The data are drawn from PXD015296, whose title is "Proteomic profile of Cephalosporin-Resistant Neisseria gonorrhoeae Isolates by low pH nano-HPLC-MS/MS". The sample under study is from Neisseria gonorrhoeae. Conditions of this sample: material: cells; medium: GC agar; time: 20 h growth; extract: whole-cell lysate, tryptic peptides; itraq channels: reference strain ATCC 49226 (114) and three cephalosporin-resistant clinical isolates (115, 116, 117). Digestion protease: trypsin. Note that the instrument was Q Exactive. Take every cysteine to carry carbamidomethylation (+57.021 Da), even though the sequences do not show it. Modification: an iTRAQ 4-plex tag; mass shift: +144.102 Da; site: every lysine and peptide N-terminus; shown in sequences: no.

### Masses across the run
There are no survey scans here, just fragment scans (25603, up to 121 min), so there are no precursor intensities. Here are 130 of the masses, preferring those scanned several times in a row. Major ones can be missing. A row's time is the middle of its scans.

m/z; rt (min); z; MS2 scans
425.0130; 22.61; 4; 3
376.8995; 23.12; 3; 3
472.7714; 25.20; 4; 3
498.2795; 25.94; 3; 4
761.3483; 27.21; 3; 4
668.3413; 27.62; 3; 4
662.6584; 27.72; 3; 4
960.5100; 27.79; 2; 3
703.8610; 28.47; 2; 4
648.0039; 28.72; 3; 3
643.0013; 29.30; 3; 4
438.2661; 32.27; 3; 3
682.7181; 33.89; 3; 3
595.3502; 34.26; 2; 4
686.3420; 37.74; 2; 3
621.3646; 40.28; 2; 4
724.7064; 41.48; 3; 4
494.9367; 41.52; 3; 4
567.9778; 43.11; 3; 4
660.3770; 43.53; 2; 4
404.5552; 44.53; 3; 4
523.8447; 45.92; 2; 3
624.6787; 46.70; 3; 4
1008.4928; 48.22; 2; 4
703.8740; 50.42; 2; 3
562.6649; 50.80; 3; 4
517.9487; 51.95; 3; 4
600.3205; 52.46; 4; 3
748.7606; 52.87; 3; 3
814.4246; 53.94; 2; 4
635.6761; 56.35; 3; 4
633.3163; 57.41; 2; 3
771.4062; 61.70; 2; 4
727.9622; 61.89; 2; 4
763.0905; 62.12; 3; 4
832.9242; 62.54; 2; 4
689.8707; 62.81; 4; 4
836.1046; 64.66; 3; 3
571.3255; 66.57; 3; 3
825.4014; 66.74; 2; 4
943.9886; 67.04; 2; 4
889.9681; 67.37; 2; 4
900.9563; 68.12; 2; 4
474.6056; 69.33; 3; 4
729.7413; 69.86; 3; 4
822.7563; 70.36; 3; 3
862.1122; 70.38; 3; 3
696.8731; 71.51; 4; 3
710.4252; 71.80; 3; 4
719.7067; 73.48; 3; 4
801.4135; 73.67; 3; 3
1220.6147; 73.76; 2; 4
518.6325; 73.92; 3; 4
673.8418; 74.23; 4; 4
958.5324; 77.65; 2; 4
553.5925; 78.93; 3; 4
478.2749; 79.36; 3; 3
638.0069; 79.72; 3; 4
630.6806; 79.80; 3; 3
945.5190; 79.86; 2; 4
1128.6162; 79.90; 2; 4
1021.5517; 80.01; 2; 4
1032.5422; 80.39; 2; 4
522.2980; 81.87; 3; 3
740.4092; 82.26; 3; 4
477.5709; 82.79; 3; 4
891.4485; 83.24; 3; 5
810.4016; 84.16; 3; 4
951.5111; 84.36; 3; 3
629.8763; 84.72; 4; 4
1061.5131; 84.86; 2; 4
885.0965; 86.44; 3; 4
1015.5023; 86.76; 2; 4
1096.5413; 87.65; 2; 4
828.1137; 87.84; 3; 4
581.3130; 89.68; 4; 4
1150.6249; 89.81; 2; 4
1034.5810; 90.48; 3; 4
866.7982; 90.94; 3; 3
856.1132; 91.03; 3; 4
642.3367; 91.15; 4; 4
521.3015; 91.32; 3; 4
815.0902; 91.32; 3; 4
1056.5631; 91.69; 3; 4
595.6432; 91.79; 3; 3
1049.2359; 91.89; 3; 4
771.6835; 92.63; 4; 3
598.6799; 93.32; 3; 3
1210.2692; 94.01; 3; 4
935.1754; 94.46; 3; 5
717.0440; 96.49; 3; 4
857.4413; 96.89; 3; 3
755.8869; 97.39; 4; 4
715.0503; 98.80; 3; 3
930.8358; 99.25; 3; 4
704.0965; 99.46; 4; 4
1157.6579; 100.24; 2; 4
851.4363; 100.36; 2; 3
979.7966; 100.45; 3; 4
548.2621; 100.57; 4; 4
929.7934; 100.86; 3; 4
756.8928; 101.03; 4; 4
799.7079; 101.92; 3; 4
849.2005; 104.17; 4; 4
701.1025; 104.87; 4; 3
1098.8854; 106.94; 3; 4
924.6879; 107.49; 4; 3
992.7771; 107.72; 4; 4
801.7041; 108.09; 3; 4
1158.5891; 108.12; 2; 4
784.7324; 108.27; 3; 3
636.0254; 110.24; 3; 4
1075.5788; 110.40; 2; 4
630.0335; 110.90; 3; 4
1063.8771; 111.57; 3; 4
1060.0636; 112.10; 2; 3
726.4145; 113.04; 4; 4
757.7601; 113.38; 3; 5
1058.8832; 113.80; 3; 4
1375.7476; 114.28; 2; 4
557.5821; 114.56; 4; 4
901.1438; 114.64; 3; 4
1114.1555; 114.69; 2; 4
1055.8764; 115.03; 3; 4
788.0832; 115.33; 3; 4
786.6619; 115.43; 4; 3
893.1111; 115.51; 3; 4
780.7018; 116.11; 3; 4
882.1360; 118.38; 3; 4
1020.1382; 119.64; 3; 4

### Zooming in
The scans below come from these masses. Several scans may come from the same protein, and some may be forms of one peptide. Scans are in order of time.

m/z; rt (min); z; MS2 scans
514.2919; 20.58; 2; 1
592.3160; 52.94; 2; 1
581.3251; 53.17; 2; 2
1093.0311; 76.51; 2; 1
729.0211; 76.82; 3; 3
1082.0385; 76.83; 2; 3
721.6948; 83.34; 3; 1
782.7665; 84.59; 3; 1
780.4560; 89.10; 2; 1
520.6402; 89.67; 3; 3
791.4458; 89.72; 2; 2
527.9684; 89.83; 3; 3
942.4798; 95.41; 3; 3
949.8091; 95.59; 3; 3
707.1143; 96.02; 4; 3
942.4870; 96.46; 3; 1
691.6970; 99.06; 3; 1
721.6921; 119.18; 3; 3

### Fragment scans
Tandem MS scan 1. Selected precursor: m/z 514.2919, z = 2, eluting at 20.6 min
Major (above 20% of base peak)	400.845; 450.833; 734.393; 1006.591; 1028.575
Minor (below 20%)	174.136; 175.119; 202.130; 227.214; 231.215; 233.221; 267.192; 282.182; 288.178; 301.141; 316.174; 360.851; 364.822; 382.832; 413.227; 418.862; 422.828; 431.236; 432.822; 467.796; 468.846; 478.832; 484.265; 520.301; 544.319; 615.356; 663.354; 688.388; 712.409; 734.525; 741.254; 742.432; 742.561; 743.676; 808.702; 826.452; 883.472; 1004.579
Fragment assignments: 175.119 is y1+ +R, 431.236 is y4+ +AQG, 544.319 is y5+ +L, 615.356 is y6+ +A, 712.409 is y7+ +P, 826.452 is y8+ +N, 202.130 is b1+ +G, 316.174 is b2+ +N, 413.227 is b3+ +P, 484.265 is b4+ +A, 174.136 is a1+, 288.178 is a2+
Assignment: GNPALAQGR - 0.90

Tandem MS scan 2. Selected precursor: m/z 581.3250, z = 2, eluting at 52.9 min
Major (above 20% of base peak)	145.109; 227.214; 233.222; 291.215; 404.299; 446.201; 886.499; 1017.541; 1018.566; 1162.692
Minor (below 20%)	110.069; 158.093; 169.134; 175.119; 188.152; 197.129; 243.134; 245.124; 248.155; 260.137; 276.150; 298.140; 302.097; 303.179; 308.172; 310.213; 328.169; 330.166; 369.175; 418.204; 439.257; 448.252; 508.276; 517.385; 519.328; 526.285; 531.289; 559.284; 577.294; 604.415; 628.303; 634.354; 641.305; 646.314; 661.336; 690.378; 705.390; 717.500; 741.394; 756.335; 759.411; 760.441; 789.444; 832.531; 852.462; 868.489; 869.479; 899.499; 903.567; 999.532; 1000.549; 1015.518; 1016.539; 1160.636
Fragment assignments: 175.119 is y1+ +R, 448.252 is y4+ +SVS, 577.294 is y5+ +E, 690.378 is y6+ +L, 789.444 is y7+ +V, 886.499 is y8+ +P, 276.150 is b1+ +M, 158.093 is y1-NH3+, 245.124 is y2-NH3+, 559.284 is y5-H2O+, 868.489 is y8-H2O+, 869.479 is y8-NH3+, 248.155 is a1+, 310.213 is int. PVL, 330.166 is int. LES, 439.257 is int. PVLE, 526.285 is int. PVLES, 145.109 is tag ion
Assignment: MPVLESVSR - 0.99
Looks chimeric with: DADLSLIK, charge 2, m/z 581.85; its peaks: 291.215 is y1+, 404.299 is y2+, 446.201 is b3+, 517.385 is y3+, 604.415 is y4+, 646.314 is b5+, 717.500 is y5+, 832.531 is y6+, 903.567 is y7+

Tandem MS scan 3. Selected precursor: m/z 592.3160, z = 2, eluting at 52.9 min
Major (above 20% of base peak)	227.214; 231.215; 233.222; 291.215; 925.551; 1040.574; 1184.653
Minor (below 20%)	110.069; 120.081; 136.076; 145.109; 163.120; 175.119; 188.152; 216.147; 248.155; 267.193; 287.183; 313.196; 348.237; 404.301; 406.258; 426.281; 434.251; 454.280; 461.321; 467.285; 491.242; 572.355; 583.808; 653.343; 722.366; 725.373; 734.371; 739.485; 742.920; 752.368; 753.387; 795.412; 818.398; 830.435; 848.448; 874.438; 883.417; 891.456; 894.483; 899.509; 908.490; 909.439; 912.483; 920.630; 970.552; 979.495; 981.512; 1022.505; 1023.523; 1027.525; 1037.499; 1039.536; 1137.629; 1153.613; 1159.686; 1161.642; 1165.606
Fragment assignments: no assignments
Assignment: unidentified

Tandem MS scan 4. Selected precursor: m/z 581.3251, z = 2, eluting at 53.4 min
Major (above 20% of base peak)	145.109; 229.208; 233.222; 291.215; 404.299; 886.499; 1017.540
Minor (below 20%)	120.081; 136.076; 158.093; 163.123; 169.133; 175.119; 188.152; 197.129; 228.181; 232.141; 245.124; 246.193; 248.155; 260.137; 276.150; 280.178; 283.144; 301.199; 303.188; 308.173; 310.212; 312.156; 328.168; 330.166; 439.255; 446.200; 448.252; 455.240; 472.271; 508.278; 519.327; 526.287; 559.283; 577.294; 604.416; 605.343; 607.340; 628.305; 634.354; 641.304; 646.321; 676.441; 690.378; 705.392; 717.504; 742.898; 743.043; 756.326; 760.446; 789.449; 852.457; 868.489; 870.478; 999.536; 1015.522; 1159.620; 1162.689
The same precursor as scan 2. Shared peaks include scan 2's b1+, y1+, y4+, y5+, y6+, y7+ and y8+.
Fragment assignments: 175.119 is y1+ +R, 448.252 is y4+ +SVS, 577.294 is y5+ +E, 690.378 is y6+ +L, 789.449 is y7+ +V, 886.499 is y8+ +P, 276.150 is b1+ +M, 472.271 is b3+ +PV, 158.093 is y1-NH3+, 245.124 is y2-NH3+, 559.283 is y5-H2O+, 868.489 is y8-H2O+, 248.155 is a1+, 310.212 is int. PVL, 312.156 is int. LES-H2O, 330.166 is int. LES, 439.255 is int. PVLE, 526.287 is int. PVLES, 145.109 is tag ion
Assignment: MPVLESVSR - 0.99

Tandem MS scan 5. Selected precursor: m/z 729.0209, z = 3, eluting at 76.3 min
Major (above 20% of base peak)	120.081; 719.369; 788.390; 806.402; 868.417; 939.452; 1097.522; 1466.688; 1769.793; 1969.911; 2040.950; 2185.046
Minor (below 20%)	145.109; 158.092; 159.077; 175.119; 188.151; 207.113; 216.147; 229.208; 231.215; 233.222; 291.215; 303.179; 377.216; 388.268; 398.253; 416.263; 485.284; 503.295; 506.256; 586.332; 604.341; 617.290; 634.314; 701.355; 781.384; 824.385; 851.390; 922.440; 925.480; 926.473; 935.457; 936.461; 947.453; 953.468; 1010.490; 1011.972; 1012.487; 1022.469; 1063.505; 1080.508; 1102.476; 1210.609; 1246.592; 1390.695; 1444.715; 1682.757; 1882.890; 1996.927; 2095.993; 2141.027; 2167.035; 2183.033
Fragment assignments: no assignments
Assignment: unidentified

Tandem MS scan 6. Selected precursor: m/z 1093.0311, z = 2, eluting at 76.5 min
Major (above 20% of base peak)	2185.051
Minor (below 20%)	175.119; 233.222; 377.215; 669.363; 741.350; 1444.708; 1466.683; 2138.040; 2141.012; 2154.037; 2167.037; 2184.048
Fragment assignments: 175.119 is y1+ +R, 377.215 is y3+ +TT, 1444.708 is y13+, 741.350 is b6+, 2185.051 is parent+
Assignment: ASLSTDSFISAASFQETTR with a sodium ion in place of a proton (+21.982 Da); the site is not settled - 0.40

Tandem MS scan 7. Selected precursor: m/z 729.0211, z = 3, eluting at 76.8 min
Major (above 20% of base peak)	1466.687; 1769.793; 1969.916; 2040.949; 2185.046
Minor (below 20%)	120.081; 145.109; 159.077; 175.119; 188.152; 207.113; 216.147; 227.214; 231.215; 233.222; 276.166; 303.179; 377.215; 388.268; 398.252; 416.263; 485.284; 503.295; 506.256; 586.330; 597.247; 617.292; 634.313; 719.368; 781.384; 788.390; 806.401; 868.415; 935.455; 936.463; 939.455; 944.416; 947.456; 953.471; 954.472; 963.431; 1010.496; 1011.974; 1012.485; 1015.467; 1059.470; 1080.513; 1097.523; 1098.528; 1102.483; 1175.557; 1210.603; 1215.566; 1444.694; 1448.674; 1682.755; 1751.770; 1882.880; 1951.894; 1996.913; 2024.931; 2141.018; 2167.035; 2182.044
Fragment assignments: no assignments
Assignment: no confident match

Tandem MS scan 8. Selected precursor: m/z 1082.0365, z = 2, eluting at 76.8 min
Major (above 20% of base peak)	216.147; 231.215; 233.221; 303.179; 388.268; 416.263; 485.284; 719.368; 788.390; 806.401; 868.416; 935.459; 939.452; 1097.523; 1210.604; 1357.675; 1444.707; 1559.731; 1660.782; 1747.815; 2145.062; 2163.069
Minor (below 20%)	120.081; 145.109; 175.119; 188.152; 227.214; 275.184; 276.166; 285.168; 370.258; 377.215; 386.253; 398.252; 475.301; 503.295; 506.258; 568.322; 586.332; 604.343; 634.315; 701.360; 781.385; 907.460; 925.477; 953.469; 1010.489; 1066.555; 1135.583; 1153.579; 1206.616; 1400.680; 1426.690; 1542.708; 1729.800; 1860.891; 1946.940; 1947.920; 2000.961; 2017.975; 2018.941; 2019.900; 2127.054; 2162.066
Fragment assignments: 175.119 is y1+ +R, 276.166 is y2+ +T, 377.215 is y3+ +T, 506.258 is y4+ +E, 634.315 is y5+ +Q, 781.385 is y6+ +F, 868.416 is y7+ +S, 939.452 is y8+ +A, 1010.489 is y9+ +A, 1097.523 is y10+ +S, 1210.604 is y11+ +I, 1357.675 is y12+ +F, 1444.707 is y13+ +S, 1559.731 is y14+ +D, 1660.782 is y15+ +T, 1747.815 is y16+ +S, 1860.891 is y17+ +L, 1947.920 is y18+ +S, 216.147 is b1+ +A, 303.179 is b2+ +S, 416.263 is b3+ +L, 503.295 is b4+ +S, 604.343 is b5+ +T, 719.368 is b6+ +D, 806.401 is b7+ +S, 953.469 is b8+ +F, 1066.555 is b9+ +I, 1153.579 is b10+ +S, 1426.690 is y13-H2O+, 1542.708 is y14-NH3+, 1729.800 is y16-H2O+, 285.168 is b2-H2O+, 398.252 is b3-H2O+, 485.284 is b4-H2O+, 586.332 is b5-H2O+, 701.360 is b6-H2O+, 788.390 is b7-H2O+, 935.459 is b8-H2O+, 1135.583 is b10-H2O+, 1206.616 is b11-H2O+, 188.152 is a1+, 275.184 is a2+, 388.268 is a3+, 475.301 is a4+, 925.477 is a8+, 2163.069 is parent+, 120.081 is Imm-F, 145.109 is tag ion
Assignment: ASLSTDSFISAASFQETTR - 0.99

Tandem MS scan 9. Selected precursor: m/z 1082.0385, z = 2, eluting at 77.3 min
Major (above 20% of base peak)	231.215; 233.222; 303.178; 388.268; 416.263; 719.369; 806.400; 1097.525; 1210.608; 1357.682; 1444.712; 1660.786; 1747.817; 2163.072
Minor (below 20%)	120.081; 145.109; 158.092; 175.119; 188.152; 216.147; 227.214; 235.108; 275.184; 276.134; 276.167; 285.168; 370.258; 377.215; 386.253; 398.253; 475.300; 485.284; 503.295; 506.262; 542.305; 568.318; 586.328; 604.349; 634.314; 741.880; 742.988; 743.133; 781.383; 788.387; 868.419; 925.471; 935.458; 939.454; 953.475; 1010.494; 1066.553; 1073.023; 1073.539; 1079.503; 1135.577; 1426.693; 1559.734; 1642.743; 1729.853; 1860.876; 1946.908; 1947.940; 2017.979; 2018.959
The same precursor as scan 8. Shared peaks include scan 8's y10+, y11+, y12+, y13+, y14+, y15+, y16+ and y18+.
Fragment assignments: 175.119 is y1+ +R, 276.167 is y2+ +T, 377.215 is y3+ +T, 506.262 is y4+ +E, 634.314 is y5+ +Q, 781.383 is y6+ +F, 868.419 is y7+ +S, 939.454 is y8+ +A, 1010.494 is y9+ +A, 1097.525 is y10+ +S, 1210.608 is y11+ +I, 1357.682 is y12+ +F, 1444.712 is y13+ +S, 1559.734 is y14+ +D, 1660.786 is y15+ +T, 1747.817 is y16+ +S, 1947.940 is y18+ +SL, 216.147 is b1+ +A, 303.178 is b2+ +S, 416.263 is b3+ +L, 503.295 is b4+ +S, 604.349 is b5+ +T, 719.369 is b6+ +D, 806.400 is b7+ +S, 953.475 is b8+ +F, 1066.553 is b9+ +I, 158.092 is y1-NH3+, 1079.503 is y10-H2O+, 1426.693 is y13-H2O+, 285.168 is b2-H2O+, 398.253 is b3-H2O+, 485.284 is b4-H2O+, 586.328 is b5-H2O+, 788.387 is b7-H2O+, 935.458 is b8-H2O+, 1135.577 is b10-H2O+, 188.152 is a1+, 275.184 is a2+, 388.268 is a3+, 475.300 is a4+, 925.471 is a8+, 1073.023 is parent-H2O++, 2163.072 is parent+, 235.108 is int. SF, 276.134 is int. FQ, 120.081 is Imm-F, 145.109 is tag ion
Assignment: ASLSTDSFISAASFQETTR - 0.99

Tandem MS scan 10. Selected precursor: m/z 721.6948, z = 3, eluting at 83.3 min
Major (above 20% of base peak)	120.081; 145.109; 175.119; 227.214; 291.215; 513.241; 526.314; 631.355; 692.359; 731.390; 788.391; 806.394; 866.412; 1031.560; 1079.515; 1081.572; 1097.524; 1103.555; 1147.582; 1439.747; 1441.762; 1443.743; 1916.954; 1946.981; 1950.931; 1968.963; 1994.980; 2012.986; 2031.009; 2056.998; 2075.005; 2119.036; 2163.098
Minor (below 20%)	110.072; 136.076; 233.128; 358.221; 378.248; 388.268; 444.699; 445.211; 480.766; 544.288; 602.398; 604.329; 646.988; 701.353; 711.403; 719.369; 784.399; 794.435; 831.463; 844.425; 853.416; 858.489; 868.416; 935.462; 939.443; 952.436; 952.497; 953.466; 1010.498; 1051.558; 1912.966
Same neutral mass as scan 9, in a different charge state, but 6 min later. The peaks in common include that scan's b6+, b7+, b8+, y1+, y7+, y8+, y9+ and y10+.
Fragment assignments: 175.119 is y1+ +R, 868.416 is y7+, 939.443 is y8+ +A, 1010.498 is y9+ +A, 1097.524 is y10+ +S, 719.369 is b6+, 806.394 is b7+ +S, 953.466 is b8+ +F, 1079.515 is y10-H2O+, 701.353 is b6-H2O+, 788.391 is b7-H2O+, 935.462 is b8-H2O+, 388.268 is a3+, 120.081 is Imm-F, 145.109 is tag ion
Assignment: ASLSTDSFISAASFQETTR - 0.90

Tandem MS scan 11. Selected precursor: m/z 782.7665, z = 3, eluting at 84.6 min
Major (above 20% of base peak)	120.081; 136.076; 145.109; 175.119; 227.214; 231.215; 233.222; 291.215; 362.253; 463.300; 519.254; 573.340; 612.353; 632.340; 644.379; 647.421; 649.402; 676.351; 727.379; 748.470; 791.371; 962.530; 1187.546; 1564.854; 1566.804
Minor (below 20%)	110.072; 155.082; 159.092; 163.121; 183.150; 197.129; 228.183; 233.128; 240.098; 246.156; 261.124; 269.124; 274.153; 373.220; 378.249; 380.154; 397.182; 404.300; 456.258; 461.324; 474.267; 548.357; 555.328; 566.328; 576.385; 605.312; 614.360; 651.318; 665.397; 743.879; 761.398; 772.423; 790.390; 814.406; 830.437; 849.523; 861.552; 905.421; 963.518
Fragment assignments: 291.215 is y1+ +K, 378.249 is y2+ +S, 612.353 is y4+ +SF, 727.379 is y5+ +N[+0.9840], 814.406 is y6+ +S, 962.530 is b6+, 120.081 is Imm-F, 145.109 is tag ion
Assignment: KAVEMDLPLFVSN[+0.9840]SFSK at M+1 - 0.25

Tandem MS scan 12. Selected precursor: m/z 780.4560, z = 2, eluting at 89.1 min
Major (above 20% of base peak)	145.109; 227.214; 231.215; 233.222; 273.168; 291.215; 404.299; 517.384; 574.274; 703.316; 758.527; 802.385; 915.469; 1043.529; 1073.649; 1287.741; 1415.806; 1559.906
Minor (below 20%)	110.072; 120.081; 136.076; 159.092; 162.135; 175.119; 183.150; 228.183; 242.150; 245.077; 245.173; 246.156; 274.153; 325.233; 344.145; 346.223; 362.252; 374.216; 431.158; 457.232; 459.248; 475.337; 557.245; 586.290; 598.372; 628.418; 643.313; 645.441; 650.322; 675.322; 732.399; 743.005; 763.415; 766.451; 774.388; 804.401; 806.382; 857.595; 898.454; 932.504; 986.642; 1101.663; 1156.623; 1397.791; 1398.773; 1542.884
Fragment assignments: 291.215 is y1+ +K, 404.299 is y2+ +I, 517.384 is y3+ +I, 645.441 is y4+ +Q, 758.527 is y5+ +L, 857.595 is y6+ +V, 986.642 is y7+ +E, 1101.663 is y8+ +D, 1287.741 is y9+ +W, 273.168 is b1+ +Q, 459.248 is b2+ +W, 574.274 is b3+ +D, 703.316 is b4+ +E, 802.385 is b5+ +V, 915.469 is b6+ +L, 1043.529 is b7+ +Q, 628.418 is y4-NH3+, 557.245 is b3-NH3+, 245.173 is a1+, 675.322 is a4+, 774.388 is a5+, 1559.906 is parent+, 242.150 is int. LQ, 245.077 is int. DE, 344.145 is int. DEV, 431.158 is int. WDE, 457.232 is int. DEVL, 159.092 is Imm-W, 145.109 is tag ion
Assignment: QWDEVLQIIK - 0.99

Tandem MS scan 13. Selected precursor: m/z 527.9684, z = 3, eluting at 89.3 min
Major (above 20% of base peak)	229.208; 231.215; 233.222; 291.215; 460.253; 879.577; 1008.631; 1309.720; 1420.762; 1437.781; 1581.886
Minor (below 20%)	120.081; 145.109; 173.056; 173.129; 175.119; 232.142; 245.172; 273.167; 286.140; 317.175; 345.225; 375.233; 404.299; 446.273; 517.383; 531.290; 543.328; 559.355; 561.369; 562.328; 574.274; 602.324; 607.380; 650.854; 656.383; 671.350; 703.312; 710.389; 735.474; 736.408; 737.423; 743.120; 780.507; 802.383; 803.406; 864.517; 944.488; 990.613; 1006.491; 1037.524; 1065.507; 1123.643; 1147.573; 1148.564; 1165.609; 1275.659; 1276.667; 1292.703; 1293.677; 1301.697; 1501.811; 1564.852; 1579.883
Fragment assignments: no assignments
Assignment: not identified

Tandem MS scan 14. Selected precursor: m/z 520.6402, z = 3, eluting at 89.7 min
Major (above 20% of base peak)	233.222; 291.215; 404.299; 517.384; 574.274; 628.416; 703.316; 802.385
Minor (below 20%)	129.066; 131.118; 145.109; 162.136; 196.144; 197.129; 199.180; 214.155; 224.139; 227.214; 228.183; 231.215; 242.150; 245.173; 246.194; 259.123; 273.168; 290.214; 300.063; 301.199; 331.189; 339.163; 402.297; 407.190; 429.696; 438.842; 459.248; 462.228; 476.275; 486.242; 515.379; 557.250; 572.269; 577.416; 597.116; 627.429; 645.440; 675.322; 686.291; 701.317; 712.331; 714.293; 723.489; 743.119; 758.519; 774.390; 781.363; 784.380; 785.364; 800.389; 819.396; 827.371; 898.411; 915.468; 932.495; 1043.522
The same neutral mass as scan 12, at another charge. The peaks in common include that scan's b5+, b6+, b7+, y1+, y2+, y3+, y4+ and y5+.
Fragment assignments: 291.215 is y1+ +K, 404.299 is y2+ +I, 517.384 is y3+ +I, 645.440 is y4+ +Q, 758.519 is y5+ +L, 273.168 is b1+ +Q, 459.248 is b2+ +W, 574.274 is b3+ +D, 703.316 is b4+ +E, 802.385 is b5+ +V, 915.468 is b6+ +L, 1043.522 is b7+ +Q, 627.429 is y4-H2O+, 628.416 is y4-NH3+, 557.250 is b3-NH3+, 686.291 is b4-NH3+, 784.380 is b5-H2O+, 785.364 is b5-NH3+, 245.173 is a1+, 675.322 is a4+, 774.390 is a5+, 214.155 is int. LQ-CO, 242.150 is int. LQ, 145.109 is tag ion
Assignment: QWDEVLQIIK - 0.99

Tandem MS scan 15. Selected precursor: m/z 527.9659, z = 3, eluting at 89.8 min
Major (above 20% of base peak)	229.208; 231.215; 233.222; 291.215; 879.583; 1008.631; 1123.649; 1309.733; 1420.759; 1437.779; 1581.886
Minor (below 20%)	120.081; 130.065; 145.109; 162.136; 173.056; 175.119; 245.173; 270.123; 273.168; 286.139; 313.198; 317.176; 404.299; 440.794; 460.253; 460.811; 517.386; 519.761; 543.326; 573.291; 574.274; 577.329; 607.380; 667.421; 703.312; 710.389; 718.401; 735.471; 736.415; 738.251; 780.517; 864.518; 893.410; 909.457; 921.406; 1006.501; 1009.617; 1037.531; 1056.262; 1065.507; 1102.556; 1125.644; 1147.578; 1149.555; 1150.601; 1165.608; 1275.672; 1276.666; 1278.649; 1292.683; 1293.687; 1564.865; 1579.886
Fragment assignments: no assignments
Assignment: no confident match

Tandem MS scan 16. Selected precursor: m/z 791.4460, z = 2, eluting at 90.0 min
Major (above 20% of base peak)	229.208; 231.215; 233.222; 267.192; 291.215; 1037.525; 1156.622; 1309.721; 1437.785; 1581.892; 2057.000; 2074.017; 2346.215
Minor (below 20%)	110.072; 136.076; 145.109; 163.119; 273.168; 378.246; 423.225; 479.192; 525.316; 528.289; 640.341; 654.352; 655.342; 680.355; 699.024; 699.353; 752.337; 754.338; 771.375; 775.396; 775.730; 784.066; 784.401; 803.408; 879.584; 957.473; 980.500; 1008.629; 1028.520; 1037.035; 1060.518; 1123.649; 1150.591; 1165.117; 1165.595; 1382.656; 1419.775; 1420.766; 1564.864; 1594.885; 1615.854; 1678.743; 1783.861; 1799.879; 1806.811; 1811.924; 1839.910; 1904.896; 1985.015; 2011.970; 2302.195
Fragment assignments: no assignments
Assignment: no peptide assigned

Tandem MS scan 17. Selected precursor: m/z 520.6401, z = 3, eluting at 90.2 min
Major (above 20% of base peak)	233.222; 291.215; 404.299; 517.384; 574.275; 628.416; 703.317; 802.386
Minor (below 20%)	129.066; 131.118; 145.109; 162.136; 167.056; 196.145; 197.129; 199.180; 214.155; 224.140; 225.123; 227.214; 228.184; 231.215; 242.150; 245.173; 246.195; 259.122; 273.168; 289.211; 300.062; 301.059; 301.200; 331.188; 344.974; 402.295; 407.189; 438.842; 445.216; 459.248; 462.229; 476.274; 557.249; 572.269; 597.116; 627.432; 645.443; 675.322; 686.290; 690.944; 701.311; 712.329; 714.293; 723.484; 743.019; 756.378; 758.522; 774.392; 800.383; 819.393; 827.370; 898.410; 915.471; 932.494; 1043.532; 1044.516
The same precursor as scan 14. Shared peaks include that scan's b5+, b6+, b7+, y1+, y2+, y3+, y4+ and y5+.
Fragment assignments: 291.215 is y1+ +K, 404.299 is y2+ +I, 517.384 is y3+ +I, 645.443 is y4+ +Q, 758.522 is y5+ +L, 273.168 is b1+ +Q, 459.248 is b2+ +W, 574.275 is b3+ +D, 703.317 is b4+ +E, 802.386 is b5+ +V, 915.471 is b6+ +L, 1043.532 is b7+ +Q, 627.432 is y4-H2O+, 628.416 is y4-NH3+, 557.249 is b3-NH3+, 686.290 is b4-NH3+, 245.173 is a1+, 675.322 is a4+, 774.392 is a5+, 214.155 is int. LQ-CO, 242.150 is int. LQ, 145.109 is tag ion
Assignment: QWDEVLQIIK - 0.99

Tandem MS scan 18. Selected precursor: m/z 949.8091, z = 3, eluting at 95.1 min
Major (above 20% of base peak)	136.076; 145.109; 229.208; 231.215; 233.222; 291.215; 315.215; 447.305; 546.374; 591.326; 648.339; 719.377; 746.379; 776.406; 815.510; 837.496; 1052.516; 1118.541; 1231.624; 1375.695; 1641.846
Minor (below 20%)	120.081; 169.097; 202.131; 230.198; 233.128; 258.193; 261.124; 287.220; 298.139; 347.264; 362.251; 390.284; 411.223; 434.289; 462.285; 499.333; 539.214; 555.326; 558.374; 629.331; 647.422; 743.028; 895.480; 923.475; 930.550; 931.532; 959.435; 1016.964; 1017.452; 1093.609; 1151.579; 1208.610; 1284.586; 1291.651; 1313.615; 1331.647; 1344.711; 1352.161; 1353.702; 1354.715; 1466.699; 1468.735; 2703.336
Fragment assignments: no assignments
Assignment: unidentified

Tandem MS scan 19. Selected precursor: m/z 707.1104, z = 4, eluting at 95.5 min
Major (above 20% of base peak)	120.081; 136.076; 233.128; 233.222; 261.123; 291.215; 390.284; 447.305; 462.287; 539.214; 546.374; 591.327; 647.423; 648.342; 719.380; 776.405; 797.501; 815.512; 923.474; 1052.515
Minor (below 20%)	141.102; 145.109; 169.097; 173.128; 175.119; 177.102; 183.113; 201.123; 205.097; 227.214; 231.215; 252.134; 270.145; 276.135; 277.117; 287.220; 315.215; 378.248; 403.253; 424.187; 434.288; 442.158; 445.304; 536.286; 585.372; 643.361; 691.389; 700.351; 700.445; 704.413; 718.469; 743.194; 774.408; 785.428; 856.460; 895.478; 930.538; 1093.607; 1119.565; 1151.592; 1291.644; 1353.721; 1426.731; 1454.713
Fragment assignments: 291.215 is y1+ +K, 390.284 is y2+ +V, 447.305 is y3+ +G, 546.374 is y4+ +V, 647.423 is y5+ +T, 815.512 is y7+ +PA, 930.538 is y8+ +D, 1093.607 is y9+ +Y, 1353.721 is y11+ +PY, 315.215 is b2+ +GI, 462.287 is b3+ +F, 591.327 is b4+ +E, 648.342 is b5+ +G, 719.380 is b6+ +A, 776.405 is b7+ +G, 923.474 is b8+ +F, 1052.515 is b9+ +E, 1151.592 is b10+ +V, 700.445 is y6-H2O+, 797.501 is y7-H2O+, 1291.644 is b12-H2O+, 1454.713 is b13-H2O+, 287.220 is a2+, 434.288 is a3+, 691.389 is a6+, 895.478 is a8+, 141.102 is int. PA-CO, 169.097 is int. PA, 173.128 is int. TV-CO, 177.102 is int. GF-CO, 183.113 is int. TV-H2O, 201.123 is int. TV, 205.097 is int. GF, 233.128 is int. YP-CO, 252.134 is int. PAT-H2O, 261.123 is int. YP, 270.145 is int. PAT, 276.135 is int. AGF, 277.117 is int. FE, 424.187 is int. YPY, 442.158 is int. YYD, 539.214 is int. PYYD, 120.081 is Imm-F, 136.076 is Imm-Y, 145.109 is tag ion
Assignment: GIFEGAGFEVGTYPYYDPATVGVK - 0.99

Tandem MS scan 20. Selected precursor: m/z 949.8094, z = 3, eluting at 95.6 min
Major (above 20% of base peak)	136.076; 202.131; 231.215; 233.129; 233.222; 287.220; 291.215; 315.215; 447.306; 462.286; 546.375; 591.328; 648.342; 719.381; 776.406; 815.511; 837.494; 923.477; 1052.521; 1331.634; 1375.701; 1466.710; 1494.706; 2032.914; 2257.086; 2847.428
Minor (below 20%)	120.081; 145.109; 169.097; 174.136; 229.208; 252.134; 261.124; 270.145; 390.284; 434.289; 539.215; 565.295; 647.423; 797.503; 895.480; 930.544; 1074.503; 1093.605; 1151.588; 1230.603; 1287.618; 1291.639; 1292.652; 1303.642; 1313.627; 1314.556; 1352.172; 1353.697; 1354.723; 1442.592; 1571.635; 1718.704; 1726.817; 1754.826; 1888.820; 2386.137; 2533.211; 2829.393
Fragment assignments: no assignments
Assignment: no peptide assigned

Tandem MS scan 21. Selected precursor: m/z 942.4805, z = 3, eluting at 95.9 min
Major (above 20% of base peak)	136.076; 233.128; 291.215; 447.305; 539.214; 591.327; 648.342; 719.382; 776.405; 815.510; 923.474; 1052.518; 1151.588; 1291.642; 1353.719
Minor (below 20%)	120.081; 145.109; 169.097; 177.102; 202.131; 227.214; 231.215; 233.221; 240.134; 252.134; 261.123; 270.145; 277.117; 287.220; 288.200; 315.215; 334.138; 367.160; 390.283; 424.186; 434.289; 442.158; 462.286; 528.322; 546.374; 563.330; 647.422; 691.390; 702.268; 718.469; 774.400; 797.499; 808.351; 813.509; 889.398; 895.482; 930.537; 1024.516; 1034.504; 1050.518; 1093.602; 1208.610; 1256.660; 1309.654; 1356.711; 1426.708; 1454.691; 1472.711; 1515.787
Same neutral mass as scan 19, in a different charge state and at about the same time. Recurring here: that scan's y2+, y3+, y4+, y5+, y7+, y8+, y9+ and y11+.
Fragment assignments: 291.215 is y1+ +K, 390.283 is y2+ +V, 447.305 is y3+ +G, 546.374 is y4+ +V, 647.422 is y5+ +T, 815.510 is y7+ +PA, 930.537 is y8+ +D, 1093.602 is y9+ +Y, 1256.660 is y10+ +Y, 1353.719 is y11+ +P, 202.131 is b1+ +G, 315.215 is b2+ +I, 462.286 is b3+ +F, 591.327 is b4+ +E, 648.342 is b5+ +G, 719.382 is b6+ +A, 776.405 is b7+ +G, 923.474 is b8+ +F, 1052.518 is b9+ +E, 1151.588 is b10+ +V, 1208.610 is b11+ +G, 1309.654 is b12+ +T, 1472.711 is b13+ +Y, 797.499 is y7-H2O+, 1034.504 is b9-H2O+, 1291.642 is b12-H2O+, 287.220 is a2+, 434.289 is a3+, 563.330 is a4+, 691.390 is a6+, 895.482 is a8+, 1024.516 is a9+, 169.097 is int. PA, 233.128 is int. YP-CO, 252.134 is int. PAT-H2O, 261.123 is int. YP, 270.145 is int. PAT, 277.117 is int. FE, 334.138 is int. FEG, 424.186 is int. YPY, 442.158 is int. YYD, 539.214 is int. PYYD, 120.081 is Imm-F, 136.076 is Imm-Y, 145.109 is tag ion
Assignment: GIFEGAGFEVGTYPYYDPATVGVK - 0.99

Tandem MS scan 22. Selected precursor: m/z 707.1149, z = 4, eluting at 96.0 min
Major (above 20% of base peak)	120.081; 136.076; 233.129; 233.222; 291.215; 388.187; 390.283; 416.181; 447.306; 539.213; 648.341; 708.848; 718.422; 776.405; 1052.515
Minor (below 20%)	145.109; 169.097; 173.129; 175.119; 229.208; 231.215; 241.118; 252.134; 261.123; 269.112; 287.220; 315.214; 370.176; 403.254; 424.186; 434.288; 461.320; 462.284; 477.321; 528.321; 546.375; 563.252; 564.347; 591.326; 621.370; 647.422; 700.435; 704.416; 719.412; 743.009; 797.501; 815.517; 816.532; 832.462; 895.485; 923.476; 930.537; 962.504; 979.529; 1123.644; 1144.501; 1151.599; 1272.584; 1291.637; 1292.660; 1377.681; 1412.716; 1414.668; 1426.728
Same neutral mass as scan 21, at another charge and at about the same time. The peaks in common include that scan's b9+, y1+, y2+, y3+, y4+, y5+, y7+ and y8+.
Fragment assignments: 291.215 is y1+ +K, 390.283 is y2+ +V, 447.306 is y3+ +G, 546.375 is y4+ +V, 647.422 is y5+ +T, 815.517 is y7+ +PA, 930.537 is y8+ +D, 315.214 is b2+ +GI, 462.284 is b3+ +F, 591.326 is b4+ +E, 648.341 is b5+ +G, 776.405 is b7+ +AG, 923.476 is b8+ +F, 1052.515 is b9+ +E, 797.501 is y7-H2O+, 1291.637 is b12-H2O+, 287.220 is a2+, 434.288 is a3+, 895.485 is a8+, 169.097 is int. PA, 233.129 is int. YP-CO, 261.123 is int. YP, 424.186 is int. YPY, 539.213 is int. PYYD, 120.081 is Imm-F, 136.076 is Imm-Y, 145.109 is tag ion
Assignment: GIFEGAGFEVGTYPYYDPATVGVK - 0.99

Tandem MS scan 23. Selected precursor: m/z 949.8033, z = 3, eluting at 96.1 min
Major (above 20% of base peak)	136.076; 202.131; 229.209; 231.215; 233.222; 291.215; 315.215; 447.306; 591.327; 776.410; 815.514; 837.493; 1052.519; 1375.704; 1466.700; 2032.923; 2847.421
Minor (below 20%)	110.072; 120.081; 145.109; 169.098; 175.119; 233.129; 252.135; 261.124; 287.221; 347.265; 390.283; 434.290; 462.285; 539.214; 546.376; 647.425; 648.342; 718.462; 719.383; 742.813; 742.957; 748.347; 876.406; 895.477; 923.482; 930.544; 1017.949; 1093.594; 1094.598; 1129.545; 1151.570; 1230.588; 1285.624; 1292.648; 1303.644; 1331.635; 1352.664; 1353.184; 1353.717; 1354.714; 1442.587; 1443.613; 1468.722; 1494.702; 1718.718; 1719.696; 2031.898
Fragment assignments: no assignments
Assignment: no peptide assigned

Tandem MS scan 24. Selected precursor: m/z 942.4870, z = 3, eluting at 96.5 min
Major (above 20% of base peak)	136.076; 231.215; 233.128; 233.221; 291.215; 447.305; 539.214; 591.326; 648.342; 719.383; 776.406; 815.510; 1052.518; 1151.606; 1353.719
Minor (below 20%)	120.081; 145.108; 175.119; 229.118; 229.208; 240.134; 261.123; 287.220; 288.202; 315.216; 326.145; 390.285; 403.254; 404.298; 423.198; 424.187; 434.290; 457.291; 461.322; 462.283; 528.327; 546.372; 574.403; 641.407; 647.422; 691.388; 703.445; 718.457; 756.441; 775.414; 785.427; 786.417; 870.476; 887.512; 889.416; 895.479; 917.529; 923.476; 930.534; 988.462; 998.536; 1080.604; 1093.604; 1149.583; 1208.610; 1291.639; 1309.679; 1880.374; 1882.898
Same neutral mass as scan 22, in a different charge state and at about the same time. The peaks in common include scan 22's b9+, y1+, y2+, y3+, y4+, y5+, y7+ and y8+.
Fragment assignments: 291.215 is y1+ +K, 390.285 is y2+ +V, 447.305 is y3+ +G, 546.372 is y4+ +V, 647.422 is y5+ +T, 718.457 is y6+ +A, 815.510 is y7+ +P, 930.534 is y8+ +D, 1093.604 is y9+ +Y, 1353.719 is y11+ +PY, 315.216 is b2+ +GI, 462.283 is b3+ +F, 591.326 is b4+ +E, 648.342 is b5+ +G, 719.383 is b6+ +A, 776.406 is b7+ +G, 923.476 is b8+ +F, 1052.518 is b9+ +E, 1208.610 is b11+ +VG, 1291.639 is b12-H2O+, 287.220 is a2+, 434.290 is a3+, 691.388 is a6+, 895.479 is a8+, 229.118 is int. EV, 233.128 is int. YP-CO, 261.123 is int. YP, 424.187 is int. YPY, 539.214 is int. PYYD, 120.081 is Imm-F, 136.076 is Imm-Y, 145.108 is tag ion
Assignment: GIFEGAGFEVGTYPYYDPATVGVK - 0.90

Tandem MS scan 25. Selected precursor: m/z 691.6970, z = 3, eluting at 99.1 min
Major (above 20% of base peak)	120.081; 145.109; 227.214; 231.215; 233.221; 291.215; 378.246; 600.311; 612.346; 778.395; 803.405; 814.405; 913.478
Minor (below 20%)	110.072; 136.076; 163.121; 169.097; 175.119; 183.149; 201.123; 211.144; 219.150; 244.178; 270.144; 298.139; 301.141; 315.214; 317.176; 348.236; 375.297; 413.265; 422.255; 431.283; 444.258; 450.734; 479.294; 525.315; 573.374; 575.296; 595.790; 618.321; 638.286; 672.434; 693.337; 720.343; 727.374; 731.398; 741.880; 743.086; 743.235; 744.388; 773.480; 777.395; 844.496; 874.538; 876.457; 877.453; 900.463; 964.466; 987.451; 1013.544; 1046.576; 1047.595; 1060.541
Fragment assignments: 291.215 is y1+ +K, 378.246 is y2+ +S, 525.315 is y3+ +F, 612.346 is y4+ +S, 727.374 is y5+ +N[+0.9840], 814.405 is y6+ +S, 913.478 is y7+ +V, 1060.541 is y8+ +F, 315.214 is b2+ +AV, 444.258 is b3+ +E, 575.296 is b4+ +M, 803.405 is b6+ +DL, 900.463 is b7+ +P, 1013.544 is b8+ +L, 183.149 is int. LP-CO, 211.144 is int. LP, 120.081 is Imm-F, 145.109 is tag ion
Assignment: AVEMDLPLFVSN[+0.9840]SFSK - 0.99

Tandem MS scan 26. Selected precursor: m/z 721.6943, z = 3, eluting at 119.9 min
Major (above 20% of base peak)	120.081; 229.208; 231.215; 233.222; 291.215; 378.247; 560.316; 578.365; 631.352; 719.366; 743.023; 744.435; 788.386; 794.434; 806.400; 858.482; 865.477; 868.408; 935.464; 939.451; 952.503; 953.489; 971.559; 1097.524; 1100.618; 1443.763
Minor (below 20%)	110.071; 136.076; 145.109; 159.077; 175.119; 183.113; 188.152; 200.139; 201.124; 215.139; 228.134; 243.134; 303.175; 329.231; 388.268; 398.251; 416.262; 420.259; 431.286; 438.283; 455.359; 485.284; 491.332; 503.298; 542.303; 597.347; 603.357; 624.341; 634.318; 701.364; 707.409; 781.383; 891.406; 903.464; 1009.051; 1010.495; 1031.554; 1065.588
The same neutral mass as scan 9, in a different charge state, but 43 min later. Recurring here: scan 9's b7+, y1+, y5+, y6+, y7+, y8+, y9+ and y10+.
Fragment assignments: 175.119 is y1+ +R, 634.318 is y5+, 781.383 is y6+ +F, 868.408 is y7+ +S, 939.451 is y8+ +A, 1010.495 is y9+ +A, 1097.524 is y10+ +S, 303.175 is b2+ +AS, 416.262 is b3+ +L, 503.298 is b4+ +S, 719.366 is b6+ +TD, 806.400 is b7+ +S, 398.251 is b3-H2O+, 485.284 is b4-H2O+, 701.364 is b6-H2O+, 788.386 is b7-H2O+, 935.464 is b8-H2O+, 188.152 is a1+, 388.268 is a3+, 120.081 is Imm-F, 145.109 is tag ion
Assignment: ASLSTDSFISAASFQETTR - 0.99
Looks chimeric with: AISSGALNLELSASESLSK, charge 3, m/z 722.40; its peaks: 291.215 is y1+, 329.231 is b2+, 378.247 is y2+, 491.332 is y3+, 560.316 is b5+, 578.365 is y4+, 631.352 is b6+, 707.409 is y5+, 744.435 is b7+, 794.434 is y6+, 858.482 is b8+, 865.477 is y7+, 952.503 is y8+, 971.559 is b9+, 1065.588 is y9+

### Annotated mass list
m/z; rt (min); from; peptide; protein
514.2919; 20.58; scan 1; GNPALAQGR; tyrB
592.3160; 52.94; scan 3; not assigned; -
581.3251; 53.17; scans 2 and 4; MPVLESVSR; tyrB
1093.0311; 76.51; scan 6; ASLSTDSFISAASFQETTR plus a sodium ion in place of a proton (+21.982 Da), site not determined (only a guess); rpoC, if the peptide is right
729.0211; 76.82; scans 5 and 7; not assigned; -
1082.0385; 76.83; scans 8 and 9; ASLSTDSFISAASFQETTR; rpoC
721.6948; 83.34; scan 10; ASLSTDSFISAASFQETTR; rpoC
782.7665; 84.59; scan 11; KAVEMDLPLFVSN[+0.9840]SFSK at M+1 (only a guess); tyrB, if the peptide is right
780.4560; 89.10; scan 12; QWDEVLQIIK; tyrB
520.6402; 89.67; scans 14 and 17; QWDEVLQIIK; tyrB
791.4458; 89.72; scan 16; not assigned; -
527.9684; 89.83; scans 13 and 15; not assigned; -
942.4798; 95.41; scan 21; GIFEGAGFEVGTYPYYDPATVGVK; tyrB
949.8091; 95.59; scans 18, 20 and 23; not assigned; -
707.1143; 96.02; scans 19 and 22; GIFEGAGFEVGTYPYYDPATVGVK; tyrB
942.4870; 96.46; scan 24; GIFEGAGFEVGTYPYYDPATVGVK; tyrB
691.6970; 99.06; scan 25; AVEMDLPLFVSN[+0.9840]SFSK; tyrB
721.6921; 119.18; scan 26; ASLSTDSFISAASFQETTR; rpoC

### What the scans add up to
- Scans 1, 2, 4, 12, 14, 17, 19, 21, 22, 24 and 25: 5 peptides of Aminotransferase (tyrB, A0AAX2C1D7). These scans cover residues 43-51, 86-94, 135-158, 193-202 and 231-246 of its 397 residues. Scan 11 may belong here too.